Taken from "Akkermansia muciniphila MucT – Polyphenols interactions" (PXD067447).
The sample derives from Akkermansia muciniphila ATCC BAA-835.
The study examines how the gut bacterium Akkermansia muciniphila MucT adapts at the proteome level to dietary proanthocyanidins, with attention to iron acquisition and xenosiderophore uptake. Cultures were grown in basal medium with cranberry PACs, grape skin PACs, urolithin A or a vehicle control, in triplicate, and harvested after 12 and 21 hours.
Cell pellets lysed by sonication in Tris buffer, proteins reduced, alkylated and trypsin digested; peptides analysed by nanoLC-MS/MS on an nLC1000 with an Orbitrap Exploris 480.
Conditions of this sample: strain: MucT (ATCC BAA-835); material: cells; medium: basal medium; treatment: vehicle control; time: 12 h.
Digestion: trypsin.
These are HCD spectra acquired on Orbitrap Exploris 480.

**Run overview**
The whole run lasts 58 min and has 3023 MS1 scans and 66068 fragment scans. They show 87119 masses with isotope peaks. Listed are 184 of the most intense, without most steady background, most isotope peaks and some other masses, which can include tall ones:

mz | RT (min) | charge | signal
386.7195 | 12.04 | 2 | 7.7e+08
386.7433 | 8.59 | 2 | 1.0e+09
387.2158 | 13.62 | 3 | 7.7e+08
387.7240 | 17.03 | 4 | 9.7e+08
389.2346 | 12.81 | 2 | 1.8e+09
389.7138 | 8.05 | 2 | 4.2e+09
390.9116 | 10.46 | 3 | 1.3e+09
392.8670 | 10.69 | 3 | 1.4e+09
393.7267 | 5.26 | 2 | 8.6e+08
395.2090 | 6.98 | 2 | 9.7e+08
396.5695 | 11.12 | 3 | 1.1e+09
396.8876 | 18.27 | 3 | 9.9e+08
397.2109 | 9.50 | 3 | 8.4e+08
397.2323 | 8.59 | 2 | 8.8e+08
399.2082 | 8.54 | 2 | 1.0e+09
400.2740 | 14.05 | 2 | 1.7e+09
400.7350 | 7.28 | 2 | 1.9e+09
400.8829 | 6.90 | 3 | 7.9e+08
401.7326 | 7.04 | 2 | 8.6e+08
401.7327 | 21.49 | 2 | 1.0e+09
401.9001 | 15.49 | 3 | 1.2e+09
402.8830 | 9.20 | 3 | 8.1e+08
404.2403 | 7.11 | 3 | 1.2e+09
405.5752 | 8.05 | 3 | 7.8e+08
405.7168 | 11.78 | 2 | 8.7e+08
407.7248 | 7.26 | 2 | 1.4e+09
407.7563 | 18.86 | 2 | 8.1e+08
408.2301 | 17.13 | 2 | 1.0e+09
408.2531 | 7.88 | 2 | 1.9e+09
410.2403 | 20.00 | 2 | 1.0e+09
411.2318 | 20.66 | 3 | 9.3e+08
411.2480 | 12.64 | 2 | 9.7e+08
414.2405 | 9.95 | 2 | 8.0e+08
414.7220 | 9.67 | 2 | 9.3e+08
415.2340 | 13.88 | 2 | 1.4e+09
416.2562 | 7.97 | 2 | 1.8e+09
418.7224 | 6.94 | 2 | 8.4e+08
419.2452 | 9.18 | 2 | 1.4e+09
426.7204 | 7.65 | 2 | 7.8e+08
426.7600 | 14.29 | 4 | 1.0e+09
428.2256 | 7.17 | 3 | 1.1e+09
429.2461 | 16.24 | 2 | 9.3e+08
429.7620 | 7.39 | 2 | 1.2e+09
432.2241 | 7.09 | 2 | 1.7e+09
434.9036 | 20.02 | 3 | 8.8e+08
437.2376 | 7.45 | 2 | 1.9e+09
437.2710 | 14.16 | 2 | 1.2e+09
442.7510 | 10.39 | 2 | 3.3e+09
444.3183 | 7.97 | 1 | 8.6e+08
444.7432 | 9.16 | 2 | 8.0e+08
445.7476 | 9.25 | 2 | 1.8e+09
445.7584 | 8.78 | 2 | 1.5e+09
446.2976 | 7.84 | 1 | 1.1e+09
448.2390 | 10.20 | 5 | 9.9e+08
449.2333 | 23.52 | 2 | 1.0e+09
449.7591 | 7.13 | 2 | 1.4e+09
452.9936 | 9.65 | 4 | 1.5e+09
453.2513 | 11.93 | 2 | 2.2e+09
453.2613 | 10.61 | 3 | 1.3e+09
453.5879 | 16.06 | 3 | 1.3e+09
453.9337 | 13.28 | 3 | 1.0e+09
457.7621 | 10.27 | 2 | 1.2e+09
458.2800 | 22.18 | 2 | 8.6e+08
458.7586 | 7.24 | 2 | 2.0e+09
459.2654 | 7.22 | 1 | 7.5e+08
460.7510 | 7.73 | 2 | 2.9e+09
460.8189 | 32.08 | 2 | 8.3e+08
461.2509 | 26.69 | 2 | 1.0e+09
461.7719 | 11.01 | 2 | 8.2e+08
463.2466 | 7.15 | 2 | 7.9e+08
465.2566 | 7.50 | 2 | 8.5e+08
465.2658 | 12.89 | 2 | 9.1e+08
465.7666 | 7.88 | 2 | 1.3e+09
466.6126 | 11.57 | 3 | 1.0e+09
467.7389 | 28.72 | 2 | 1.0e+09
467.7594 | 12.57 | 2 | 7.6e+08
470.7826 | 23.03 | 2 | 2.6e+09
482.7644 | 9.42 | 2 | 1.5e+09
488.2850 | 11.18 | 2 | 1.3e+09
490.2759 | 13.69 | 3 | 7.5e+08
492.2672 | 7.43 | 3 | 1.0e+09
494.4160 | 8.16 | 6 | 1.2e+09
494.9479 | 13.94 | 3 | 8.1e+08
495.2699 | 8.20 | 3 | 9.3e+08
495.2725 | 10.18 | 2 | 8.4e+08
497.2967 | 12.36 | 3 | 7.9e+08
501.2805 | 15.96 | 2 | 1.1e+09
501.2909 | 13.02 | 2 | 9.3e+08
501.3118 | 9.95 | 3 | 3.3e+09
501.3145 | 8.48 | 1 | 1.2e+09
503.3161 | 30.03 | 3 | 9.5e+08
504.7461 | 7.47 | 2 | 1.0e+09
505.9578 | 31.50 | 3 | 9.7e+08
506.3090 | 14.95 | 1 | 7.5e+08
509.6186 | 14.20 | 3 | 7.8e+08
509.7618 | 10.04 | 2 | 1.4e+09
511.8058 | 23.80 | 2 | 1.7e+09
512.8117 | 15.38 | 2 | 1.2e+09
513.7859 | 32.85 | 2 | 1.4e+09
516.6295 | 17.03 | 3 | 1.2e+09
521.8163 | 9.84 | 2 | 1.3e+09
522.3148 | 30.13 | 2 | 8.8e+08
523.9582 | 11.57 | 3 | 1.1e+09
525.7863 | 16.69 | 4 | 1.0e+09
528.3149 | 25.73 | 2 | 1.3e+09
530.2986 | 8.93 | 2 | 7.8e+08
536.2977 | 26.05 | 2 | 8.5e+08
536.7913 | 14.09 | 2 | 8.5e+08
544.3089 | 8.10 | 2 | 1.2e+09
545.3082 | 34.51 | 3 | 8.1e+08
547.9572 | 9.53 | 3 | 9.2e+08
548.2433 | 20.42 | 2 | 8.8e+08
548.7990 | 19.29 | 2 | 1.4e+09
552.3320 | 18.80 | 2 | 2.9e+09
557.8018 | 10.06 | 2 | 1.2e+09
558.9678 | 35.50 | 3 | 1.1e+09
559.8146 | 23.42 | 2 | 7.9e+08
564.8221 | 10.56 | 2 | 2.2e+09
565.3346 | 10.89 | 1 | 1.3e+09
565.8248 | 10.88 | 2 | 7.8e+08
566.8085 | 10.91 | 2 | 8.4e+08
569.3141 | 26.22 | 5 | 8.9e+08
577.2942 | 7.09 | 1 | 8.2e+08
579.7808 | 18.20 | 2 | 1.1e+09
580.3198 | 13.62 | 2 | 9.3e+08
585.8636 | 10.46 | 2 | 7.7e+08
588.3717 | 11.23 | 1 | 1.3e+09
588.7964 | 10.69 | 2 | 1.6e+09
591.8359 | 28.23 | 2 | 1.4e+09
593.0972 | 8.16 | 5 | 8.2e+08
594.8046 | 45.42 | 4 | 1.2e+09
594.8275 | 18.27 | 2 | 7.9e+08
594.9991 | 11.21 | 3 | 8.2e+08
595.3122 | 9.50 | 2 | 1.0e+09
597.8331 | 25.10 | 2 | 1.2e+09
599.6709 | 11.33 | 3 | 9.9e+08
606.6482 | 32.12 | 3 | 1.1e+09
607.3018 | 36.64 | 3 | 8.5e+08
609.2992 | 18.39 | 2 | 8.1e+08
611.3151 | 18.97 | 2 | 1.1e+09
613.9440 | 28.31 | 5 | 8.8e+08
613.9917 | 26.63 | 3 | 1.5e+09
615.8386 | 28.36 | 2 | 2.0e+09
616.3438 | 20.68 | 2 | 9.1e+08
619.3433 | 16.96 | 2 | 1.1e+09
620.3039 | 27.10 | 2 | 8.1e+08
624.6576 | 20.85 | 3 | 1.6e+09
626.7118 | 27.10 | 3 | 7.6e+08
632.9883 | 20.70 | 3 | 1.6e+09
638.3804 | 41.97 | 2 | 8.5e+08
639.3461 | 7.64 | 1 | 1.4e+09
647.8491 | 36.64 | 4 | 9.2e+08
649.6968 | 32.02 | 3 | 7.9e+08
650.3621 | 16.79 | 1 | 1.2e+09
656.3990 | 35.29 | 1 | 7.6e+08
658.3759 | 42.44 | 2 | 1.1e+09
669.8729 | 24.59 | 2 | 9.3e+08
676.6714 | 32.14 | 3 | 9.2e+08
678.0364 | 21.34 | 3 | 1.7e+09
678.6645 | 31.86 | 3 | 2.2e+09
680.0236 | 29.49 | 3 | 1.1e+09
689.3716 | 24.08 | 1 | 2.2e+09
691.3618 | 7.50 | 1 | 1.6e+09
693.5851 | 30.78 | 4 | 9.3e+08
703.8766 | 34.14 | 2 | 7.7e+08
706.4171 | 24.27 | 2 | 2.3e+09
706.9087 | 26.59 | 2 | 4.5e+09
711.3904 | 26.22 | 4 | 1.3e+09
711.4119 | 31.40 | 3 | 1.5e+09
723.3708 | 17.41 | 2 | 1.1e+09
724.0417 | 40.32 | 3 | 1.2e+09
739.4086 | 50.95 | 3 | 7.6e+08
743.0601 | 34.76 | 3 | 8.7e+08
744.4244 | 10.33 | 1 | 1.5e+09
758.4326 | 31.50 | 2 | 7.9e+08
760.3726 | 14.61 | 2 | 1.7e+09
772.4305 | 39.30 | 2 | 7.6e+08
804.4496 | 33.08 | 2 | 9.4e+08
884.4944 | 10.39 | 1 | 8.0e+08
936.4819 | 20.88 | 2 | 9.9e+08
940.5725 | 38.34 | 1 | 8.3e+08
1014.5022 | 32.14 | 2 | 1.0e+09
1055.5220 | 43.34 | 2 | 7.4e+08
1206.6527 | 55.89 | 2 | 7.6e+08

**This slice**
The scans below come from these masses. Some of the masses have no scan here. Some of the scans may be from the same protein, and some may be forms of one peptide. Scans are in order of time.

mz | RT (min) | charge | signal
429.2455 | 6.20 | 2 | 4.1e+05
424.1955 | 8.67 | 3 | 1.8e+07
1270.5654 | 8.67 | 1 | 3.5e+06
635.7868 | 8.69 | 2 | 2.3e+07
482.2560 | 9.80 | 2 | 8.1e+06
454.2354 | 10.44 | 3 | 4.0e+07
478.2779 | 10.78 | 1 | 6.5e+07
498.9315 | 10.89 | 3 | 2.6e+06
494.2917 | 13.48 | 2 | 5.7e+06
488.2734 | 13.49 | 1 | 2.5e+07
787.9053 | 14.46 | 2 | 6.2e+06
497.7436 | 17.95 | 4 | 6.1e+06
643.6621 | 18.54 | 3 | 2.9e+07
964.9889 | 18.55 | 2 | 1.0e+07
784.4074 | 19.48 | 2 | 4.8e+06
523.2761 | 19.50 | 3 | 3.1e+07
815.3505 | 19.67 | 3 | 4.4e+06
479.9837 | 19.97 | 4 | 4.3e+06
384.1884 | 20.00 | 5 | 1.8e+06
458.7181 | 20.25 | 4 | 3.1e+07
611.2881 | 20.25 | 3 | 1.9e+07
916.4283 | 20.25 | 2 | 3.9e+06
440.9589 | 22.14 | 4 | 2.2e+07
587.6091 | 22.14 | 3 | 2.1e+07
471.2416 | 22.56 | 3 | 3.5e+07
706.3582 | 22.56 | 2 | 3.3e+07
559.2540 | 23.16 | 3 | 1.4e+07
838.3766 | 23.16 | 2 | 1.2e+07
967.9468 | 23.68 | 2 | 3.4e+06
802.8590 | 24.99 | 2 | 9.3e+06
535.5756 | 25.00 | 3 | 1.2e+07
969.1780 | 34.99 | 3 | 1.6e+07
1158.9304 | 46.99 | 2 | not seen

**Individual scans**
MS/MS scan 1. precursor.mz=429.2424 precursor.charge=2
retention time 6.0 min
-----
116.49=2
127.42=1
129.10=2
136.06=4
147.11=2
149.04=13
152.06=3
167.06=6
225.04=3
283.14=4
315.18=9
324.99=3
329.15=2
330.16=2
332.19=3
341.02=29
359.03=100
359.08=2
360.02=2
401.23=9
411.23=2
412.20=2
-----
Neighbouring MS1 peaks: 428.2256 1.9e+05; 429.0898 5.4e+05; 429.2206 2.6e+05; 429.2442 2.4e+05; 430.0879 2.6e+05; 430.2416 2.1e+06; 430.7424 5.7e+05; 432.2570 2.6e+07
Annotation: none made
Leading candidate: no reliable match

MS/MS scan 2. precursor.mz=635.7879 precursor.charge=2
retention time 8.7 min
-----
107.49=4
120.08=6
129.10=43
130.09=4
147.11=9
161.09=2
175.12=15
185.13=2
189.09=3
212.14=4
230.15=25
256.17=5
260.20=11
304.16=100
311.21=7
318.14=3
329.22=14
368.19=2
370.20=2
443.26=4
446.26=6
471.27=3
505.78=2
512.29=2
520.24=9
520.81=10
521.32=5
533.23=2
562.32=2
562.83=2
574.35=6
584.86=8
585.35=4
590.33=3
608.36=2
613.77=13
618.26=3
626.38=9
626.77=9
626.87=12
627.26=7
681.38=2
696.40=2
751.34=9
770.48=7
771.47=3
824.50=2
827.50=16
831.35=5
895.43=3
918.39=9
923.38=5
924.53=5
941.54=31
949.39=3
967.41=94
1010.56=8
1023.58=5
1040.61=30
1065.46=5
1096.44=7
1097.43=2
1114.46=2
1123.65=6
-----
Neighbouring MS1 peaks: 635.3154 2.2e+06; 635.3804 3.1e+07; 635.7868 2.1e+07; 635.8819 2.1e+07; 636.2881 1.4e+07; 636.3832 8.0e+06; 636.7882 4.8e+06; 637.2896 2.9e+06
Annotation:
304.16	y2
967.41	b9
175.12	y1
918.39	y8-NH3
751.34	b7
520.24	y4
120.08	F immonium
831.35	y7-NH3
1065.46	y9-NH3
189.09	b2
318.14	b3-H2O
161.09	a2
533.23	y9-NH3^2+
Leading candidate: TSFSGRDTDER - 90%
From: Uncharacterized protein (Amuc_0122, B2ULS3)
Further peaks fit a co-eluting peptide: TKVNGPVKGELK, 2+, precursor 635.38. Ions: y1 147.11, b2 230.15, y2 260.20, b3 329.22, b4 443.26, y4 446.26, y5 574.35, b7 696.40, y7 770.48, b8 824.50, y8 827.50, y9 941.54, b10 1010.56, y10 1040.61, b11 1123.65

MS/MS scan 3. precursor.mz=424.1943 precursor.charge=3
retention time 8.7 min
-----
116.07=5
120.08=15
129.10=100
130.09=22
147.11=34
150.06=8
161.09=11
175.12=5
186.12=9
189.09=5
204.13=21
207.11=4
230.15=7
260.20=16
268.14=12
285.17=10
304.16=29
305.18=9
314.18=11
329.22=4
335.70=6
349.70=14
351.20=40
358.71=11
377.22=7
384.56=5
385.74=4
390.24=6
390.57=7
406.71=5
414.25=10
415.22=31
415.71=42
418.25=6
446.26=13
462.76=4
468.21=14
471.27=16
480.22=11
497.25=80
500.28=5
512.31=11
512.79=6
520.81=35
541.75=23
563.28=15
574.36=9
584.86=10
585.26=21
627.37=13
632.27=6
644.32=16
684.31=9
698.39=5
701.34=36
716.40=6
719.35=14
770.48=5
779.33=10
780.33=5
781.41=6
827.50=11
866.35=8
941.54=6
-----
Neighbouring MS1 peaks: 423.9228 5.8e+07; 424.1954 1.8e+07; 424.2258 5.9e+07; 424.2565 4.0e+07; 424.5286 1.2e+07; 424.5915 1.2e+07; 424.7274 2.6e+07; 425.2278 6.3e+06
Same neutral mass as scan 2, in a different charge state and at about the same time. Recurring here: that scan's b2, y1 and y2.
Annotation:
304.16	y2
541.75	y9^2+
585.26	y10^2+
120.08	F immonium
468.21	y8^2+
161.09	a2
175.12	y1
189.09	b2
Leading candidate: TSFSGRDTDER - 90%
From: Uncharacterized protein (Amuc_0122, B2ULS3)
Further peaks fit a co-eluting peptide: TKVNGPVKGELK, 3+, precursor 423.92. Ions: y1 147.11, b2 230.15, y2 260.20, b3 329.22, y4 446.26, b5 500.28, y5 574.36, y7 770.48, y8 827.50, y9 941.54

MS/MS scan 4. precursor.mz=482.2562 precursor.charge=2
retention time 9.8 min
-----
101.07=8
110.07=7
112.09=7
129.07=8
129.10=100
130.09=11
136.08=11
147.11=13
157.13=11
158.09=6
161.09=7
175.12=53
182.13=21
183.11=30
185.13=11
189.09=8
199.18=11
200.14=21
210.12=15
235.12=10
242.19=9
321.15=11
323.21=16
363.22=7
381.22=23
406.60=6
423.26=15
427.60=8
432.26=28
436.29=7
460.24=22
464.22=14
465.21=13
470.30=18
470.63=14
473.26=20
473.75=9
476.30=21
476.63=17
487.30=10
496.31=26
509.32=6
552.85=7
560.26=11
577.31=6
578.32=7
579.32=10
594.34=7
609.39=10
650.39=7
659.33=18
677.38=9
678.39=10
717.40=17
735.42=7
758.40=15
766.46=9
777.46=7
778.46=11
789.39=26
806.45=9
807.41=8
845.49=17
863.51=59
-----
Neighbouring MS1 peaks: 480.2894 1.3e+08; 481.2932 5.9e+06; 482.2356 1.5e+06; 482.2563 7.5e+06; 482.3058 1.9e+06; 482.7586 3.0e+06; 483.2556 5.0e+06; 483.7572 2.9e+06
Annotation:
175.12	y1
789.39	b7
473.26	p-H2O^2+
659.33	y5-NH3
758.40	y6-NH3
560.26	y4-NH3
473.75	p-NH3^2+
189.09	b2
112.09	R-NH3 immonium
161.09	a2
158.09	y1-NH3
Leading candidate: TSVVRMDR - 90%
From: Histidinol dehydrogenase (Amuc_1714, B2UMH6)

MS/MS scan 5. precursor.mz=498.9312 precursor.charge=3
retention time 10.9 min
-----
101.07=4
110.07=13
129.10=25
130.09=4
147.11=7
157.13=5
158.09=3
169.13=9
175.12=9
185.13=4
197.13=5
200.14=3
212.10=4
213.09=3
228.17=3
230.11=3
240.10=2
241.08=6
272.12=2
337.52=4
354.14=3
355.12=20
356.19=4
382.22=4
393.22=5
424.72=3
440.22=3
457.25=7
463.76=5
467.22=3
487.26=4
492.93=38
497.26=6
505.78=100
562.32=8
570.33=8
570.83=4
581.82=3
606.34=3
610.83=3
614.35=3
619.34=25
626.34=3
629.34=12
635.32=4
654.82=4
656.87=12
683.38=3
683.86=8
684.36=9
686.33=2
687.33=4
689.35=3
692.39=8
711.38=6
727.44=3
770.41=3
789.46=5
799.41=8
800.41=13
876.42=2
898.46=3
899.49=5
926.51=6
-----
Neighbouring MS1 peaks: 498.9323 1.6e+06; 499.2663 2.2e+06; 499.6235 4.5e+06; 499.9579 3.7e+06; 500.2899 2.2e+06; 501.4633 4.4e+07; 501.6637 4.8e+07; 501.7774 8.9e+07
Annotation:
505.78	y10^2+
492.93	p-H2O^3+
619.34	y12^2+
355.12	b3-NH3
629.34	y7
175.12	y1
684.36	y13^2+ isotope
683.86	y13^2+
562.32	y11^2+
457.25	y9^2+
497.26	y10-NH3^2+
241.08	b2-NH3
393.22	y8^2+
101.07	a1
382.22	int. PQR
158.09	y1-NH3
610.83	y12-NH3^2+
230.11	a2
467.22	b4-H2O
424.72	b7-H2O^2+
354.14	b3-H2O
240.10	b2-H2O
Leading candidate: QENLPQRPAAASGR - 99%
From: Uncharacterized protein (Amuc_0122, B2ULS3)

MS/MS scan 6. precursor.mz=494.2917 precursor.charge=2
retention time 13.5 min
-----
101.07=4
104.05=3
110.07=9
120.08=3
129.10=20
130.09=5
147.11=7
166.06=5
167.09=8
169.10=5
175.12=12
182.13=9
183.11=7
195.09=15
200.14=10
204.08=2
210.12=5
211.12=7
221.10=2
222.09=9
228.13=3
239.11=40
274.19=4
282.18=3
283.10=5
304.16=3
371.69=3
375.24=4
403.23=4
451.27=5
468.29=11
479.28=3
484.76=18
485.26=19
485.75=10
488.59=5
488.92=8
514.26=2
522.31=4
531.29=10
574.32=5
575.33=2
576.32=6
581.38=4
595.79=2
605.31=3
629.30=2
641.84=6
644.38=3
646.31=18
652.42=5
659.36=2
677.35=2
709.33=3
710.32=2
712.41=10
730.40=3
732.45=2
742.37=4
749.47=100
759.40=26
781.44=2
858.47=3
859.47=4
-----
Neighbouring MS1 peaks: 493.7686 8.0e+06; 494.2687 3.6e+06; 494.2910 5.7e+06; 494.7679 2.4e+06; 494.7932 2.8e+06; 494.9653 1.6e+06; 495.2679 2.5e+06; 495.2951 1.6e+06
Annotation:
749.47	y7
239.11	b2
175.12	y1
468.29	y4
110.07	H immonium
211.12	a2
451.27	y4-NH3
652.42	y6
375.24	y7^2+
274.19	y2
581.38	y5
282.18	int. PAL
732.45	y7-NH3
221.10	b2-H2O
Leading candidate: THPALPPVR - 99%
From: Uncharacterized protein (Amuc_0122, B2ULS3)

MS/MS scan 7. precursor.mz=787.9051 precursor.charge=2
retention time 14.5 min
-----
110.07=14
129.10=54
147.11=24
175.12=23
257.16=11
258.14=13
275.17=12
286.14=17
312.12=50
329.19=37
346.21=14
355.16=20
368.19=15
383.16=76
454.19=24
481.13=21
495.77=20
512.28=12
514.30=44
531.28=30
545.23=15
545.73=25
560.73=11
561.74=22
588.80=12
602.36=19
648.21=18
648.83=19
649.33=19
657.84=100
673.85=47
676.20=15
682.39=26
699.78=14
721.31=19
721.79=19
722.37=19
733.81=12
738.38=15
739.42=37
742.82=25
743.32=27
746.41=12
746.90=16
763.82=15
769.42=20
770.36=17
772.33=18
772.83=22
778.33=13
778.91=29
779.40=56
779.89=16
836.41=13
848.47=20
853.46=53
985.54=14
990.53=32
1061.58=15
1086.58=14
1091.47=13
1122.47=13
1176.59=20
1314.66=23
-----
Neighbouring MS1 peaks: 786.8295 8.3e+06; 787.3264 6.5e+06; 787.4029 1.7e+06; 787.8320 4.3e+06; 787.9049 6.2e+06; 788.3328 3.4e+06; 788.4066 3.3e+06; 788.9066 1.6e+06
Annotation:
779.40	p-NH3^2+
853.46	y7
673.85	y12^2+
739.42	y6
990.53	y8
531.28	y9^2+
778.91	p-H2O^2+
175.12	y1
495.77	y8^2+
1176.59	y10
602.36	y5
286.14	b3
110.07	H immonium
258.14	a3
588.80	y10^2+
257.16	y2-NH3
Leading candidate: VEGLDAHNHSIQVR - 75% / VEGLDAHNHSLQVR - 20%
I/L variants: identical fragment masses.
From: Histidinol dehydrogenase (Amuc_1714, B2UMH6)

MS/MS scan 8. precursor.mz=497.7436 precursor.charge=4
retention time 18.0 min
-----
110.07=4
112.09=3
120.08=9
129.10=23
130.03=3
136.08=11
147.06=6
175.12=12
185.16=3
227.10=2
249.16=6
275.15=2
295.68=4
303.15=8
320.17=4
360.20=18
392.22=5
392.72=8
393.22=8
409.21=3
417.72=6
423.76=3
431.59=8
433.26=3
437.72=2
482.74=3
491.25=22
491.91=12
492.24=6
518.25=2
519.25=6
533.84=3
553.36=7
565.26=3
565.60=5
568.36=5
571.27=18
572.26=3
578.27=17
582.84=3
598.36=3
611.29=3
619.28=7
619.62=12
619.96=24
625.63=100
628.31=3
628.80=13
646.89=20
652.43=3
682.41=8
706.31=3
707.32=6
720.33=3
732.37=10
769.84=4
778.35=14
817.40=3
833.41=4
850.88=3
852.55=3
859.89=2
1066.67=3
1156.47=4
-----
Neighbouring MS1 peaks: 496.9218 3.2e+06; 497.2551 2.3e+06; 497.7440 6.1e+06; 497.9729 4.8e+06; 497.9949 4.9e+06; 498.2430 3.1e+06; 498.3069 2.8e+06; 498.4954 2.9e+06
Annotation:
625.63	y14^3+
491.25	y7^2+
571.27	y13^3+
360.20	y5^2+
578.27	y8^2+
778.35	y12^2+
628.80	y9^2+
175.12	y1
136.08	Y immonium
732.37	b6
120.08	F immonium
417.72	y6^2+
249.16	a2
769.84	y12-NH3^2+
833.41	b7
295.68	y4^2+
320.17	int. YR
433.26	b3
817.40	y6-NH3
112.09	R-NH3 immonium
482.74	y7-NH3^2+
Leading candidate: IYRPSDTC[+71.0371]FDEMKRR - 90%
From: Histidinol dehydrogenase (Amuc_1714, B2UMH6)

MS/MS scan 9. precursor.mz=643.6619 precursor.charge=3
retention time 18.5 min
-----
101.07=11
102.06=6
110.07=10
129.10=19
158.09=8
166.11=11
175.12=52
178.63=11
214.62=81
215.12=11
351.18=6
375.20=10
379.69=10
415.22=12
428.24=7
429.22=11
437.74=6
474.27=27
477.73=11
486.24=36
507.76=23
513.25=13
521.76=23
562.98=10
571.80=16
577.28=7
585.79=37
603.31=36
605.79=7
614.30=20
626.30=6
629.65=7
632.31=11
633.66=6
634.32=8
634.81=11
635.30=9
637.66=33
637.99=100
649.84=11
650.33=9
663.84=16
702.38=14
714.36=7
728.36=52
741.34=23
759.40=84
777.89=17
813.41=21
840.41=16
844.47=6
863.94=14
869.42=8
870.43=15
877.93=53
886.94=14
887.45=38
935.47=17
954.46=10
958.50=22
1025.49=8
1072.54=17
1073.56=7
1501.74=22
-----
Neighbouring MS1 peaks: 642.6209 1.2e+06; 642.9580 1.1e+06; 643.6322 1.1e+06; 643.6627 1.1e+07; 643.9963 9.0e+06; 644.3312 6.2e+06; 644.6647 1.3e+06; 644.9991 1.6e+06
Annotation:
637.99	p-NH3^3+
759.40	y7
214.62	b3^2+
877.93	b16^2+
728.36	b13^2+
175.12	y1
887.45	y8
585.79	b10^2+
486.24	b8^2+
603.31	y5
637.66	p-H2O^3+
474.27	y4
741.34	b6-NH3
521.76	b9^2+
1501.74	y14
958.50	y9
813.41	b15^2+
614.30	b11^2+
777.89	b14^2+
1072.54	y10
840.41	b7-NH3
663.84	b12^2+
870.43	y8-NH3
886.94	y16^2+
702.38	y6
513.25	b9-NH3^2+
477.73	b8-NH3^2+
101.07	Q immonium
429.22	b7^2+
379.69	b6^2+
954.46	b8-NH3
375.20	y3
158.09	y1-NH3
1025.49	b9-NH3
869.42	b16-NH3^2+
605.79	b11-NH3^2+
428.24	b3
577.28	b10-NH3^2+
102.06	E immonium
351.18	b5^2+
Leading candidate: RRDWSGVNAQGVEVAER - 99%
From: Histidinol dehydrogenase (Amuc_1714, B2UMH6)

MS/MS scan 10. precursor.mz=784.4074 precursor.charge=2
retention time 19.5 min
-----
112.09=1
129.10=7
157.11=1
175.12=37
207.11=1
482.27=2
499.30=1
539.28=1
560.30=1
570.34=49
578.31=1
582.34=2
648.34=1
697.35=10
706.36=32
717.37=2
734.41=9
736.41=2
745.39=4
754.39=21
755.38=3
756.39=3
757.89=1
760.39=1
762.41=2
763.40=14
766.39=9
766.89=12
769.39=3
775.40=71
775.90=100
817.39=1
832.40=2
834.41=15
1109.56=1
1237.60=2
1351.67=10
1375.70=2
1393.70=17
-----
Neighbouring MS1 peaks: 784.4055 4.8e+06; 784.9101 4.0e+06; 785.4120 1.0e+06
Annotation:
775.90	p-NH3^2+
775.40	p-H2O^2+
175.12	y1
1393.70	b12
834.41	b8
697.35	b12^2+
734.41	y5
1237.60	b11
832.40	y6-NH3
560.30	int. QFQR
648.34	b6
112.09	R-NH3 immonium
157.11	y1-H2O
207.11	a2
817.39	b8-NH3
Leading candidate: SFSGLRADQFQRR - 90%
From: Histidinol dehydrogenase (Amuc_1714, B2UMH6)

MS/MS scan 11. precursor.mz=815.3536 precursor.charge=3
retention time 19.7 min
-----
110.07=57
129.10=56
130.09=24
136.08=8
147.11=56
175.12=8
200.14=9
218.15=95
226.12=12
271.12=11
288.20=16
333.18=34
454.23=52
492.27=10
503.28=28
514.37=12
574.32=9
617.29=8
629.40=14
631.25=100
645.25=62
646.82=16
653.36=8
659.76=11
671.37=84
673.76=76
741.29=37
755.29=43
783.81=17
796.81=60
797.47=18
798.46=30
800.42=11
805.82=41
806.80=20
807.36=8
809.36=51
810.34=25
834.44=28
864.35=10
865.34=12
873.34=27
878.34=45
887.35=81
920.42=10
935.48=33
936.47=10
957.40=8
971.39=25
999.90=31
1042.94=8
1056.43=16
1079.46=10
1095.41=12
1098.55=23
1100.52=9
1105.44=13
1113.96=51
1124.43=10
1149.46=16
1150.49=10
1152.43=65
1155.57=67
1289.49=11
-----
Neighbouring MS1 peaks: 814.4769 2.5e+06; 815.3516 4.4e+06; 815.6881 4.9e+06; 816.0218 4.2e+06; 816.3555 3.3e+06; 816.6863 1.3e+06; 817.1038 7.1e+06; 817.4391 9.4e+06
Annotation:
218.15	y2
671.37	y7
887.35	b16^2+
673.76	b13^2+
1155.57	y11
1152.43	b11
645.25	b12^2+
796.81	b15-H2O^2+
110.07	H immonium
129.10	y1-H2O
147.11	y1
454.23	int. PAGLD
1113.96	b21^2+
878.34	b16-H2O^2+
755.29	b14^2+
805.82	b15^2+
333.18	y3
935.48	y9
999.90	b19^2+
834.44	y8
503.28	y5
971.39	b18^2+
130.09	y1-NH3
1098.55	y10
1056.43	b20^2+
646.82	y12^2+
1105.44	b21-NH3^2+
1095.41	b10
226.12	int. PAG
1289.49	b12
1124.43	a11
200.14	y2-H2O
574.32	y6
136.08	Y immonium
653.36	y7-H2O
Leading candidate: M[+15.9949]RESAT[-18.0106]CSQCGHGYTYPAGLDAK - 30% / M[+15.9949]RES[-18.0106]ATCSQCGHGYTYPAGLDAK - 20% / M[+15.9949]RESATCS[-18.0106]QCGHGYTYPAGLDAK - 20% / M[+15.9949]RE[-18.0106]SATCSQCGHGYTYPAGLDAK - 15%
Too few site-determining ions to place the modification firmly.
From: Uncharacterized protein (Amuc_0122, B2ULS3)

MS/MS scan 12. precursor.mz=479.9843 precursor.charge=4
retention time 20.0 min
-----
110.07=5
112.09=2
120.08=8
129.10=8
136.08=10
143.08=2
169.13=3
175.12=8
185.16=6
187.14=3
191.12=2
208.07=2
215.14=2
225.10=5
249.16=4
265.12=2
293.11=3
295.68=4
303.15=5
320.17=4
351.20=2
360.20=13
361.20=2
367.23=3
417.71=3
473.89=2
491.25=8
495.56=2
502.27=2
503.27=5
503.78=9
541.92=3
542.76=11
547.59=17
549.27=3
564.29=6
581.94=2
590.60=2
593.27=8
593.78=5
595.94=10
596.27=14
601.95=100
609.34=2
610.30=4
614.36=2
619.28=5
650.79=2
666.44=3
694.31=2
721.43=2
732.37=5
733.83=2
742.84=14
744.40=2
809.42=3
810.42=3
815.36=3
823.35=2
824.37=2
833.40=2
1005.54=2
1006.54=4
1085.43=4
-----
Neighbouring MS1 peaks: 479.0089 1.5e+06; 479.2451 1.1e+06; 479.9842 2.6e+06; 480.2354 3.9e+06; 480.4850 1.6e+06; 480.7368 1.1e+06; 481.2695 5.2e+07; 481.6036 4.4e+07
Compared with scan 8, this peptide measures about 71.04 Da lighter. Recurring here: that scan's b6, y1, y4^2+, y5^2+, y6^2+ and y7^2+. Moved by the same mass, divided by the ion's charge: scan 8's y8^2+ to 542.76, y12^2+ to 742.84, y13^3+ to 547.59, y14^3+ to 601.95.
Annotation:
601.95	y14^3+
547.59	y13^3+
742.84	y12^2+
360.20	y5^2+
542.76	y8^2+
136.08	Y immonium
491.25	y7^2+
120.08	F immonium
175.12	y1
732.37	b6
295.68	y4^2+
320.17	int. YR
249.16	a2
417.71	y6^2+
733.83	y12-H2O^2+
495.56	y12^3+
650.79	y10^2+
112.09	R-NH3 immonium
351.20	y5-H2O^2+
694.31	y11^2+
Leading candidate: IYRPSDTCFDEMKRR - 99%
From: Histidinol dehydrogenase (Amuc_1714, B2UMH6)

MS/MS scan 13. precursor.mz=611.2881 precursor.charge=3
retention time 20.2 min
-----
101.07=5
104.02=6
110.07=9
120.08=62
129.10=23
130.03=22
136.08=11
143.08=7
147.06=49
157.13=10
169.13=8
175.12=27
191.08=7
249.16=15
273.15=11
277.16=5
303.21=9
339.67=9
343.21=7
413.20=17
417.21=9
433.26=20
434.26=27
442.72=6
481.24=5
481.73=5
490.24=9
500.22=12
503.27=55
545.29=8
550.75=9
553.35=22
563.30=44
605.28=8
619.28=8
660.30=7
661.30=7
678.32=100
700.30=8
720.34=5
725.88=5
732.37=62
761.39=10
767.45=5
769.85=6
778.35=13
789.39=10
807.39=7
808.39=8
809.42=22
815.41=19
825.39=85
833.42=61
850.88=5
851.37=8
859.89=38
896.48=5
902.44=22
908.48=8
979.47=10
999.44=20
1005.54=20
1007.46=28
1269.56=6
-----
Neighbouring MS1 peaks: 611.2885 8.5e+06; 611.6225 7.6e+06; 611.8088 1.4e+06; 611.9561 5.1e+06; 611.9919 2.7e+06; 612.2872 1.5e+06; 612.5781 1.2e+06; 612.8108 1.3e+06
Compared with scan 8, this peptide measures about 156.10 Da lighter. Recurring here: that scan's b3, b6, b7 and y1. Moved by the same mass, divided by the ion's charge: that scan's y6^2+ to 339.67 (y5^2+ here), y7^2+ to 413.20 (y6^2+ here), y8^2+ to 500.22 (y7^2+ here), y9^2+ to 550.75 (y8^2+ here), y12^2+ to 700.30 (y11^2+ here).
Annotation:
678.32	y5
825.39	y6
732.37	b6
120.08	F immonium
833.42	b7
563.30	y4
859.89	y13^2+
1007.46	b8
175.12	y1
434.26	y3
999.44	y7
433.26	b3
815.41	b7-H2O
413.20	y6^2+
249.16	a2
778.35	y12^2+
500.22	y7^2+
273.15	y4-H2O^2+
136.08	Y immonium
979.47	a8
303.21	y2
550.75	y8^2+
417.21	b7^2+
339.67	y5^2+
605.28	p-H2O^3+
545.29	y4-H2O
700.30	y11^2+
851.37	y13-NH3^2+
661.30	y5-NH3
807.39	y6-H2O
1269.56	b10
277.16	b2
850.88	y13-H2O^2+
Leading candidate: IYRPSDTC[+71.0371]FDEMKR - 90%
From: Histidinol dehydrogenase (Amuc_1714, B2UMH6)

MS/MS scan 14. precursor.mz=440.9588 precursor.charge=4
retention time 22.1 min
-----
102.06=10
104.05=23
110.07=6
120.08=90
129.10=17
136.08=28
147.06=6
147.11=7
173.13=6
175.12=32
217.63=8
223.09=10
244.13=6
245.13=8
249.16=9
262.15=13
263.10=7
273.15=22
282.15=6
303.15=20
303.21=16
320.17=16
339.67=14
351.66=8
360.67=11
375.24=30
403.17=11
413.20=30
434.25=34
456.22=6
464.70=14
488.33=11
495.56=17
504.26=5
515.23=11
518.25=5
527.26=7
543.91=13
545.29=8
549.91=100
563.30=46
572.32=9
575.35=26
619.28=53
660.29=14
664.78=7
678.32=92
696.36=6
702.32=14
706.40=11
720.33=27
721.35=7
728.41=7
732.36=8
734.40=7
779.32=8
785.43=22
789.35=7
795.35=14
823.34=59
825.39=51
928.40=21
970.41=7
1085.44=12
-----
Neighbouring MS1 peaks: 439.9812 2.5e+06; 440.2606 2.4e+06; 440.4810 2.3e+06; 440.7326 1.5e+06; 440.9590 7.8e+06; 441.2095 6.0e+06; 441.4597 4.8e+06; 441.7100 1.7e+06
Against scan 13, this peptide measures about 71.04 Da lighter. Shared peaks include that scan's y1, y2, y3, y4, y5, y5^2+, y6 and y6^2+. Shifted by that mass, divided by the ion's charge: that scan's y7 to 928.40, y7^2+ to 464.70, y8^2+ to 515.23, y11^2+ to 664.78.
Annotation:
549.91	y13^3+
678.32	y5
120.08	F immonium
825.39	y6
563.30	y4
434.25	y3
175.12	y1
413.20	y6^2+
136.08	Y immonium
104.05	M immonium
273.15	y4-H2O^2+
928.40	y7
495.56	y12^3+
303.21	y2
320.17	int. YR
339.67	y5^2+
464.70	y7^2+
515.23	y8^2+
102.06	E immonium
249.16	a2
732.36	b6
217.63	y3^2+
545.29	y4-H2O
263.10	int. FD
664.78	y11^2+
282.15	y4^2+
456.22	int. RPSD
504.26	int. YRPS
Leading candidate: IYRPSDTCFDEMKR - 99%
From: Histidinol dehydrogenase (Amuc_1714, B2UMH6)

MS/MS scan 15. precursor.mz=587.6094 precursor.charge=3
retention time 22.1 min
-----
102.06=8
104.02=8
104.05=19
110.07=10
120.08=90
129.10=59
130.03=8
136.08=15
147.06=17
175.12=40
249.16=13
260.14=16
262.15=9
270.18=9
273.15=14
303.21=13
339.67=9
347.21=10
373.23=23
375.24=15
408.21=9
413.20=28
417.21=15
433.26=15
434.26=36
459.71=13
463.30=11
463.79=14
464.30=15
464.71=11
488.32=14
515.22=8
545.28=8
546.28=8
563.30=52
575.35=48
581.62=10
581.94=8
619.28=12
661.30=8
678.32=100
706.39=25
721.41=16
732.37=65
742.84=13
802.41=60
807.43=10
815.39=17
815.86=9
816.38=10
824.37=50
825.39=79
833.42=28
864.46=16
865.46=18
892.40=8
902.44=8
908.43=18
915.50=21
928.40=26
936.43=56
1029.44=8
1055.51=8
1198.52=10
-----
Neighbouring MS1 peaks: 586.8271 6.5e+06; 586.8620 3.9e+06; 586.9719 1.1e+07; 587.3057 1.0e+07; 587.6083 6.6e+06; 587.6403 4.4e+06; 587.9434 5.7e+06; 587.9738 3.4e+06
Same neutral mass as scan 14, at another charge and at about the same time. Shared peaks include that scan's y4, y5, y5^2+, y6, y6^2+, y7, y7^2+ and y8^2+.
Annotation:
678.32	y5
120.08	F immonium
825.39	y6
732.37	b6
936.43	b8
563.30	y4
824.37	y13^2+
175.12	y1
434.26	y3
413.20	y6^2+
833.42	b7
928.40	y7
104.05	M immonium
908.43	a8
260.14	int. MK
417.21	b7^2+
433.26	b3
136.08	Y immonium
273.15	y4-H2O^2+
249.16	a2
742.84	y12^2+
459.71	b8-H2O^2+
303.21	y2
464.71	y7^2+
1198.52	b10
339.67	y5^2+
815.86	y13-NH3^2+
408.21	b7-H2O^2+
102.06	E immonium
545.28	y4-H2O
515.22	y8^2+
661.30	y5-NH3
1029.44	y8
Leading candidate: IYRPSDTCFDEMKR - 99%
From: Histidinol dehydrogenase (Amuc_1714, B2UMH6)

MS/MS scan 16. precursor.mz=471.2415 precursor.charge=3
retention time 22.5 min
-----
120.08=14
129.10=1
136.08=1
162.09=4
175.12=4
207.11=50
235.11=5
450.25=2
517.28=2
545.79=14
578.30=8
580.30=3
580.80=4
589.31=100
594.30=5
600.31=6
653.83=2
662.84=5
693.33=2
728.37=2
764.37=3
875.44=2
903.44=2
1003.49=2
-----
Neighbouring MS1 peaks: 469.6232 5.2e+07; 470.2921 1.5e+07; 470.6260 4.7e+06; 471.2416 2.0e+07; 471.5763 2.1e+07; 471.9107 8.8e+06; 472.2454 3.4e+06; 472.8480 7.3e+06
Annotation:
589.31	y10^2+
207.11	a2
120.08	F immonium
545.79	y9^2+
578.30	y4
662.84	y11^2+
235.11	b2
580.80	y10-NH3^2+
175.12	y1
580.30	y10-H2O^2+
764.37	y6
903.44	y7-NH3
517.28	y8^2+
450.25	y3
653.83	y11-H2O^2+
693.33	y5
Leading candidate: SFSGLRADQFQR - 99%
From: Histidinol dehydrogenase (Amuc_1714, B2UMH6)

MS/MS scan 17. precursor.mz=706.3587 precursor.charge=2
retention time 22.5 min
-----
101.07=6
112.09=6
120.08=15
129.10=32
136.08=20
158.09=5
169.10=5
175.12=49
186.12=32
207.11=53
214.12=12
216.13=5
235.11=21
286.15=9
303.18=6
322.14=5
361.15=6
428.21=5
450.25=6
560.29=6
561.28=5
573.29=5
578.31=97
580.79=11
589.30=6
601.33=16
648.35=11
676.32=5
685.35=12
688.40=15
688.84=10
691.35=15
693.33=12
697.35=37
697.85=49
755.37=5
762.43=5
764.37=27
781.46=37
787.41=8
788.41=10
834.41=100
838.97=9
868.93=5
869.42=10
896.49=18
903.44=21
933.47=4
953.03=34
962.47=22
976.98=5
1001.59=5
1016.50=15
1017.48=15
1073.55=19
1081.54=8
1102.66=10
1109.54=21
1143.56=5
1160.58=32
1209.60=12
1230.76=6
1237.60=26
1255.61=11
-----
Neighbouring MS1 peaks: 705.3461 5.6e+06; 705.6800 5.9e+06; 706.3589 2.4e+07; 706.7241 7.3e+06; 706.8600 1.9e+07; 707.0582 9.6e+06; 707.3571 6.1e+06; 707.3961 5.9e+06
The same neutral mass as scan 16, at another charge and at about the same time. Recurring here: scan 16's b2, y1, y3, y4, y5, y6 and y10^2+.
Annotation:
834.41	b8
578.31	y4
207.11	a2
175.12	y1
697.85	p-NH3^2+
697.35	p-H2O^2+
1160.58	y10-NH3
764.37	y6
1237.60	b11
962.47	b9
903.44	y7-NH3
235.11	b2
1109.54	b10
1073.55	y9-NH3
120.08	F immonium
1209.60	a11
693.33	y5
648.35	b6
580.79	y10-NH3^2+
286.15	y2-NH3
1081.54	a10
101.07	Q immonium
112.09	R-NH3 immonium
361.15	b4-H2O
450.25	y3
560.29	y4-H2O
589.30	y10^2+
303.18	y2
322.14	b3
561.28	y4-NH3
158.09	y1-NH3
Leading candidate: SFSGLRADQFQR - 99%
From: Histidinol dehydrogenase (Amuc_1714, B2UMH6)

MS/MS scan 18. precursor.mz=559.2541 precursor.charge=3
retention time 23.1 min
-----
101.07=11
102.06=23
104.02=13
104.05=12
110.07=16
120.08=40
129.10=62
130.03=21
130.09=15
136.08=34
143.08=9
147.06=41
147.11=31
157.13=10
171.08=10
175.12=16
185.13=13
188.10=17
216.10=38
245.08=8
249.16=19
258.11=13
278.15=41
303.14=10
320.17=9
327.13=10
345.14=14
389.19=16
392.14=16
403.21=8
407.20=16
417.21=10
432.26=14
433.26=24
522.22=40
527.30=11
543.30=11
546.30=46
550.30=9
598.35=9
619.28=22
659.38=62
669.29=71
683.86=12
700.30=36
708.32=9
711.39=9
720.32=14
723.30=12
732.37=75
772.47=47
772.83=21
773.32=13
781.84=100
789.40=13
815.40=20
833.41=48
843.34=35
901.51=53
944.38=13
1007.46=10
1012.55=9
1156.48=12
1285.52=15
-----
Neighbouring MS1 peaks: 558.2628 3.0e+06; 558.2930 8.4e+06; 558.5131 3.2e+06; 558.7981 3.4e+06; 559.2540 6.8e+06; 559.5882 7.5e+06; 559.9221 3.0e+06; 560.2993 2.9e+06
Compared with scan 13, this peptide measures about 156.10 Da lighter. Recurring here: that scan's b3, b6, b7, b7^2+ and b8. Shifted by that mass: scan 13's y2 to 147.11 (y1 here), y3 to 278.15 (y2 here), y4 to 407.20 (y3 here), y5 to 522.22 (y4 here), y6 to 669.29 (y5 here).
Annotation:
781.84	y12^2+
732.37	b6
669.29	y5
129.10	y1-H2O
833.41	b7
278.15	y2
522.22	y4
120.08	F immonium
700.30	y11^2+
843.34	y6
136.08	Y immonium
147.11	y1
433.26	b3
102.06	E immonium
772.83	y12-H2O^2+
815.40	b7-H2O
249.16	a2
392.14	int. FDE
407.20	y3
389.19	y3-H2O
130.09	y1-NH3
944.38	y7
773.32	y12-NH3^2+
104.05	M immonium
1007.46	b8
417.21	b7^2+
320.17	int. YR
245.08	int. DE
Leading candidate: IYRPSDTC[+71.0371]FDEMK - 90%
From: Histidinol dehydrogenase (Amuc_1714, B2UMH6)

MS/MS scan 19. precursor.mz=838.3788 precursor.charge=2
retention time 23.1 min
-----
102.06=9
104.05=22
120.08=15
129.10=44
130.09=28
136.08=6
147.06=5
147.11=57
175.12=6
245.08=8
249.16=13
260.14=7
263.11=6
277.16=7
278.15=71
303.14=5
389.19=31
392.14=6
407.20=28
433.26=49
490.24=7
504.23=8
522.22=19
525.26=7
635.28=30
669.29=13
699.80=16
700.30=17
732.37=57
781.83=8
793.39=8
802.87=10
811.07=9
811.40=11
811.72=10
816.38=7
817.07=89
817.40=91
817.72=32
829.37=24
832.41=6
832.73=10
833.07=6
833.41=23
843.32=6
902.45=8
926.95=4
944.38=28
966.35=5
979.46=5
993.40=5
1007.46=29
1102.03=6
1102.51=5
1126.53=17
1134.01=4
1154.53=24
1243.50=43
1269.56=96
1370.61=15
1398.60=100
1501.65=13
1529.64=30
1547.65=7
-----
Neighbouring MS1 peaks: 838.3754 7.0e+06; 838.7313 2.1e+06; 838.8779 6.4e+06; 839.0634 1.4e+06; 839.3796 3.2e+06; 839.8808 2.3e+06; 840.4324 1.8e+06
Same neutral mass as scan 18, at another charge and at about the same time. Shared peaks include scan 18's y1, y2, y3, y4, y5, y7, y11^2+ and y12^2+.
Annotation:
1398.60	b11
1269.56	b10
278.15	y2
147.11	y1
732.37	b6
433.26	b3
129.10	y1-H2O
1243.50	y10
389.19	y3-H2O
1529.64	b12
635.28	b10^2+
1007.46	b8
407.20	y3
944.38	y7
130.09	y1-NH3
1154.53	b9
829.37	p-H2O^2+
833.41	b7
104.05	M immonium
522.22	y4
700.30	y11^2+
1126.53	a9
699.80	b11^2+
120.08	F immonium
1370.61	a11
1501.65	a12
669.29	y5
249.16	a2
102.06	E immonium
245.08	int. DE
781.83	y12^2+
260.14	y2-H2O
277.16	b2
392.14	int. FDE
136.08	Y immonium
979.46	a8
Leading candidate: IYRPSDTC[+71.0371]FDEMK - 90%
From: Histidinol dehydrogenase (Amuc_1714, B2UMH6)

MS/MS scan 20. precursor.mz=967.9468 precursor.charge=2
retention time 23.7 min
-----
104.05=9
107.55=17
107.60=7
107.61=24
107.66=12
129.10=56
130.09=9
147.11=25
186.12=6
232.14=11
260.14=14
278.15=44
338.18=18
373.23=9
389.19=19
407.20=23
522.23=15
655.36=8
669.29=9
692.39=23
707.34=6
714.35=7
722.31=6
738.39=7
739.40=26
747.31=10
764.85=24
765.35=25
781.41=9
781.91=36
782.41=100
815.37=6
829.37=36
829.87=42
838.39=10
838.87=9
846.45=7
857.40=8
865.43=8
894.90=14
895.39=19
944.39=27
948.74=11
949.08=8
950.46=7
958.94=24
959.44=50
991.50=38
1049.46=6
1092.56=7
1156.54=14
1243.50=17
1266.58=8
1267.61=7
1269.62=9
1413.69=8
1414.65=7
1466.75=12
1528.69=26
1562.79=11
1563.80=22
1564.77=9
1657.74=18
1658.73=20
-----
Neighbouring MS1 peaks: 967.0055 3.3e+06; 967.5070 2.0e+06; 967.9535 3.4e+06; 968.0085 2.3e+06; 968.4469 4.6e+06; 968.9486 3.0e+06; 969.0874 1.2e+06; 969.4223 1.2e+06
Compared with scan 19, this peptide measures about 259.14 Da heavier. Recurring here: that scan's y1, y2, y3, y4, y5, y7 and y10. Moved by the same mass: that scan's b3 to 692.39 (b5 here), b6 to 991.50 (b8 here), b7 to 1092.56 (b9 here), b8 to 1266.58 (b10 here), b10 to 1528.69 (b12 here).
Annotation:
129.10	y1-H2O
959.44	p-NH3^2+
278.15	y2
829.87	y13-NH3^2+
991.50	b8
829.37	b13^2+
944.39	y7
1528.69	b12
765.35	b12^2+ isotope
147.11	y1
958.94	p-H2O^2+
764.85	b12^2+
407.20	y3
692.39	b5
1658.73	y13-NH3
389.19	y3-H2O
1657.74	b13
1243.50	y10
522.23	y4
260.14	b2
894.90	b14^2+
838.39	y13^2+
104.05	M immonium
373.23	b3
130.09	y1-NH3
669.29	y5
1266.58	b10
1092.56	b9
707.34	b11^2+
Leading candidate: MKIYRPSDTC[+71.0371]FDEMK - 90%
From: Histidinol dehydrogenase (Amuc_1714, B2UMH6)

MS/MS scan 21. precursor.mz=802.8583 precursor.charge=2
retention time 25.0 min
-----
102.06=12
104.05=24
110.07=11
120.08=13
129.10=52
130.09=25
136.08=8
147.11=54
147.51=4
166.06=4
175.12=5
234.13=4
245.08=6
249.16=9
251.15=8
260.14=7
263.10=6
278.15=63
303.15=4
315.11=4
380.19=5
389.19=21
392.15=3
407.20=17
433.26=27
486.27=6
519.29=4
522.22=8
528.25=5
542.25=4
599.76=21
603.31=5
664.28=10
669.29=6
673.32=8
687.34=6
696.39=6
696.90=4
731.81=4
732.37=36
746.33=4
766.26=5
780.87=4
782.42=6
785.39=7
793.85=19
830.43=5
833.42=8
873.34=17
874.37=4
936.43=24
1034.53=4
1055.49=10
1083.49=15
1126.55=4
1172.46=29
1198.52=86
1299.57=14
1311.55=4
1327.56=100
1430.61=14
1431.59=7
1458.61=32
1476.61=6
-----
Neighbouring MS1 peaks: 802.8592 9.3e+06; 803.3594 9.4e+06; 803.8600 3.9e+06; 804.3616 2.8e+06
Compared with scan 18, the neutral mass is about 71.04 Da lighter. Recurring here: scan 18's b3, b6, b7, y1, y2, y3, y4 and y5. Shifted by that mass: that scan's b8 to 936.43, y7 to 873.34.
Annotation:
1327.56	b11
1198.52	b10
278.15	y2
147.11	y1
129.10	y1-H2O
732.37	b6
1458.61	b12
1172.46	y10
433.26	b3
130.09	y1-NH3
936.43	b8
104.05	M immonium
599.76	b10^2+
389.19	y3-H2O
793.85	p-H2O^2+
873.34	y7
407.20	y3
1083.49	b9
1430.61	a12
1299.57	a11
120.08	F immonium
102.06	E immonium
664.28	b11^2+
1055.49	a9
249.16	a2
522.22	y4
833.42	b7
136.08	Y immonium
260.14	y2-H2O
245.08	int. DE
263.10	int. FD
669.29	y5
542.25	b9^2+
392.15	int. FDE
Leading candidate: IYRPSDTCFDEMK - 99%
From: Histidinol dehydrogenase (Amuc_1714, B2UMH6)

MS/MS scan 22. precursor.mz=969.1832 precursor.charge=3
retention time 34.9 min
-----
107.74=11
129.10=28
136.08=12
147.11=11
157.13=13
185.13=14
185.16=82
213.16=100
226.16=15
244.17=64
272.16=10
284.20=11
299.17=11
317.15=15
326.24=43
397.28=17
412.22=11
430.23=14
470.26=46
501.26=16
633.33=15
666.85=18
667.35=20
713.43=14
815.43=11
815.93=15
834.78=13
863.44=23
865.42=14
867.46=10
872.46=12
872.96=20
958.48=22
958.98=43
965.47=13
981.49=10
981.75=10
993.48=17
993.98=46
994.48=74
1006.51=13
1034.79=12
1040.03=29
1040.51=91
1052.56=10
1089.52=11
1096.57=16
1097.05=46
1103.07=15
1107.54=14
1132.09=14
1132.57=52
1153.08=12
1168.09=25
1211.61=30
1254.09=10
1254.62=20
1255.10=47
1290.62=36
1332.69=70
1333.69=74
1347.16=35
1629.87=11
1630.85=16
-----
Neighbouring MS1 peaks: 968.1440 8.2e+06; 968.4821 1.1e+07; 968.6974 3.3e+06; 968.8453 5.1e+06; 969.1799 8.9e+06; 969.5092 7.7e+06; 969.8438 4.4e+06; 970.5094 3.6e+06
Annotation: none made
Leading candidate: none found

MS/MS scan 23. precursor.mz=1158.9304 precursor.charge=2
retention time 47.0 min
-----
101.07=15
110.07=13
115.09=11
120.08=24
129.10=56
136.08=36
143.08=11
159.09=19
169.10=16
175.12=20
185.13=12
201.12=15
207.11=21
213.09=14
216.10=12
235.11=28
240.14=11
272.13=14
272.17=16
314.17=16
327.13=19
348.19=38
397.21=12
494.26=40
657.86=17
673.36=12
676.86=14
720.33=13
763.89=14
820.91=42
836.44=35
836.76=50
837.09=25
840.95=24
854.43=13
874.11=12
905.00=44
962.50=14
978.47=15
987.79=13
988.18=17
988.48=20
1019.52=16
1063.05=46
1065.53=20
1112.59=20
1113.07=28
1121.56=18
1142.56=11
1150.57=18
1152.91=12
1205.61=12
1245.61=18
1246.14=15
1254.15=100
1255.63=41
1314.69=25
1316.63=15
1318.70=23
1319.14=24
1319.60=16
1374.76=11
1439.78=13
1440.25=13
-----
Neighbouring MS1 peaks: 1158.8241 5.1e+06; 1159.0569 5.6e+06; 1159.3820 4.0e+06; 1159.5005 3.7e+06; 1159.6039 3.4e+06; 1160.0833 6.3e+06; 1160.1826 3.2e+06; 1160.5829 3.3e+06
Annotation: none made
Leading candidate: none found

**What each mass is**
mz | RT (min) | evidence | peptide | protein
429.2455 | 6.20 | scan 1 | unknown | -
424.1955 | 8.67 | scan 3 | TSFSGRDTDER | Uncharacterized protein (B2ULS3)
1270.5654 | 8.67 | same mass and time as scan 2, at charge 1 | TSFSGRDTDER | Uncharacterized protein (B2ULS3)
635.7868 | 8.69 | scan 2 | TSFSGRDTDER | Uncharacterized protein (B2ULS3)
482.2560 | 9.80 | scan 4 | TSVVRMDR | Histidinol dehydrogenase (B2UMH6)
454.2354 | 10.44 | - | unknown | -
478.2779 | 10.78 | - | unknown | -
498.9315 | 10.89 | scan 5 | QENLPQRPAAASGR | Uncharacterized protein (B2ULS3)
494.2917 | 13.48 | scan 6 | THPALPPVR | Uncharacterized protein (B2ULS3)
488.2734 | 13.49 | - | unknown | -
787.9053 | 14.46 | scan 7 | VEGLDAHNHSIQVR (I or L uncertain) | Histidinol dehydrogenase (B2UMH6)
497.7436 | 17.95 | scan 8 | IYRPSDTC[+71.0371]FDEMKRR | Histidinol dehydrogenase (B2UMH6)
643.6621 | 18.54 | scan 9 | RRDWSGVNAQGVEVAER | Histidinol dehydrogenase (B2UMH6)
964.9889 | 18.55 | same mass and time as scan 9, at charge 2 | RRDWSGVNAQGVEVAER | Histidinol dehydrogenase (B2UMH6)
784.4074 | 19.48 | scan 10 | SFSGLRADQFQRR | Histidinol dehydrogenase (B2UMH6)
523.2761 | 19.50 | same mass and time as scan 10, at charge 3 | SFSGLRADQFQRR | Histidinol dehydrogenase (B2UMH6)
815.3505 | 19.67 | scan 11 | M[+15.9949]RESAT[-18.0106]CSQCGHGYTYPAGLDAK (site uncertain) | Uncharacterized protein (B2ULS3)
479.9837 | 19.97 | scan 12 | IYRPSDTCFDEMKRR | Histidinol dehydrogenase (B2UMH6)
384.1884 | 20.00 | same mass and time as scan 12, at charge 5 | IYRPSDTCFDEMKRR | Histidinol dehydrogenase (B2UMH6)
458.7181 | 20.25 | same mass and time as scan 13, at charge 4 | IYRPSDTC[+71.0371]FDEMKR | Histidinol dehydrogenase (B2UMH6)
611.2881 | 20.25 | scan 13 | IYRPSDTC[+71.0371]FDEMKR | Histidinol dehydrogenase (B2UMH6)
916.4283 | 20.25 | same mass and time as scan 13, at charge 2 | IYRPSDTC[+71.0371]FDEMKR | Histidinol dehydrogenase (B2UMH6)
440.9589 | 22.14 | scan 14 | IYRPSDTCFDEMKR | Histidinol dehydrogenase (B2UMH6)
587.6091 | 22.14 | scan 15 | IYRPSDTCFDEMKR | Histidinol dehydrogenase (B2UMH6)
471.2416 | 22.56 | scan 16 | SFSGLRADQFQR | Histidinol dehydrogenase (B2UMH6)
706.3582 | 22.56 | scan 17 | SFSGLRADQFQR | Histidinol dehydrogenase (B2UMH6)
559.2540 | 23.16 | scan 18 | IYRPSDTC[+71.0371]FDEMK | Histidinol dehydrogenase (B2UMH6)
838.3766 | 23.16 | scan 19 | IYRPSDTC[+71.0371]FDEMK | Histidinol dehydrogenase (B2UMH6)
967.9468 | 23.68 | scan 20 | MKIYRPSDTC[+71.0371]FDEMK | Histidinol dehydrogenase (B2UMH6)
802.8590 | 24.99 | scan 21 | IYRPSDTCFDEMK | Histidinol dehydrogenase (B2UMH6)
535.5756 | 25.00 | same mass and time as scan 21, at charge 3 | IYRPSDTCFDEMK | Histidinol dehydrogenase (B2UMH6)
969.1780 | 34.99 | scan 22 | unknown | -
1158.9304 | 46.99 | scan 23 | unknown | -

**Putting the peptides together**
- Scans 2, 3, 5, 6 and 11: 4 peptides of Uncharacterized protein (Amuc_0122, B2ULS3). These scans cover residues 1-23, 61-69, 73-83 and 87-100 of its 162 residues.
- Scans 4, 7, 8, 9, 10, 12, 13, 14, 15, 16, 17, 18, 19, 20 and 21: 9 peptides of Histidinol dehydrogenase (Amuc_1714, B2UMH6). These scans cover residues 1-17, 102-118, 377-397 and 413-426 of its 432 residues.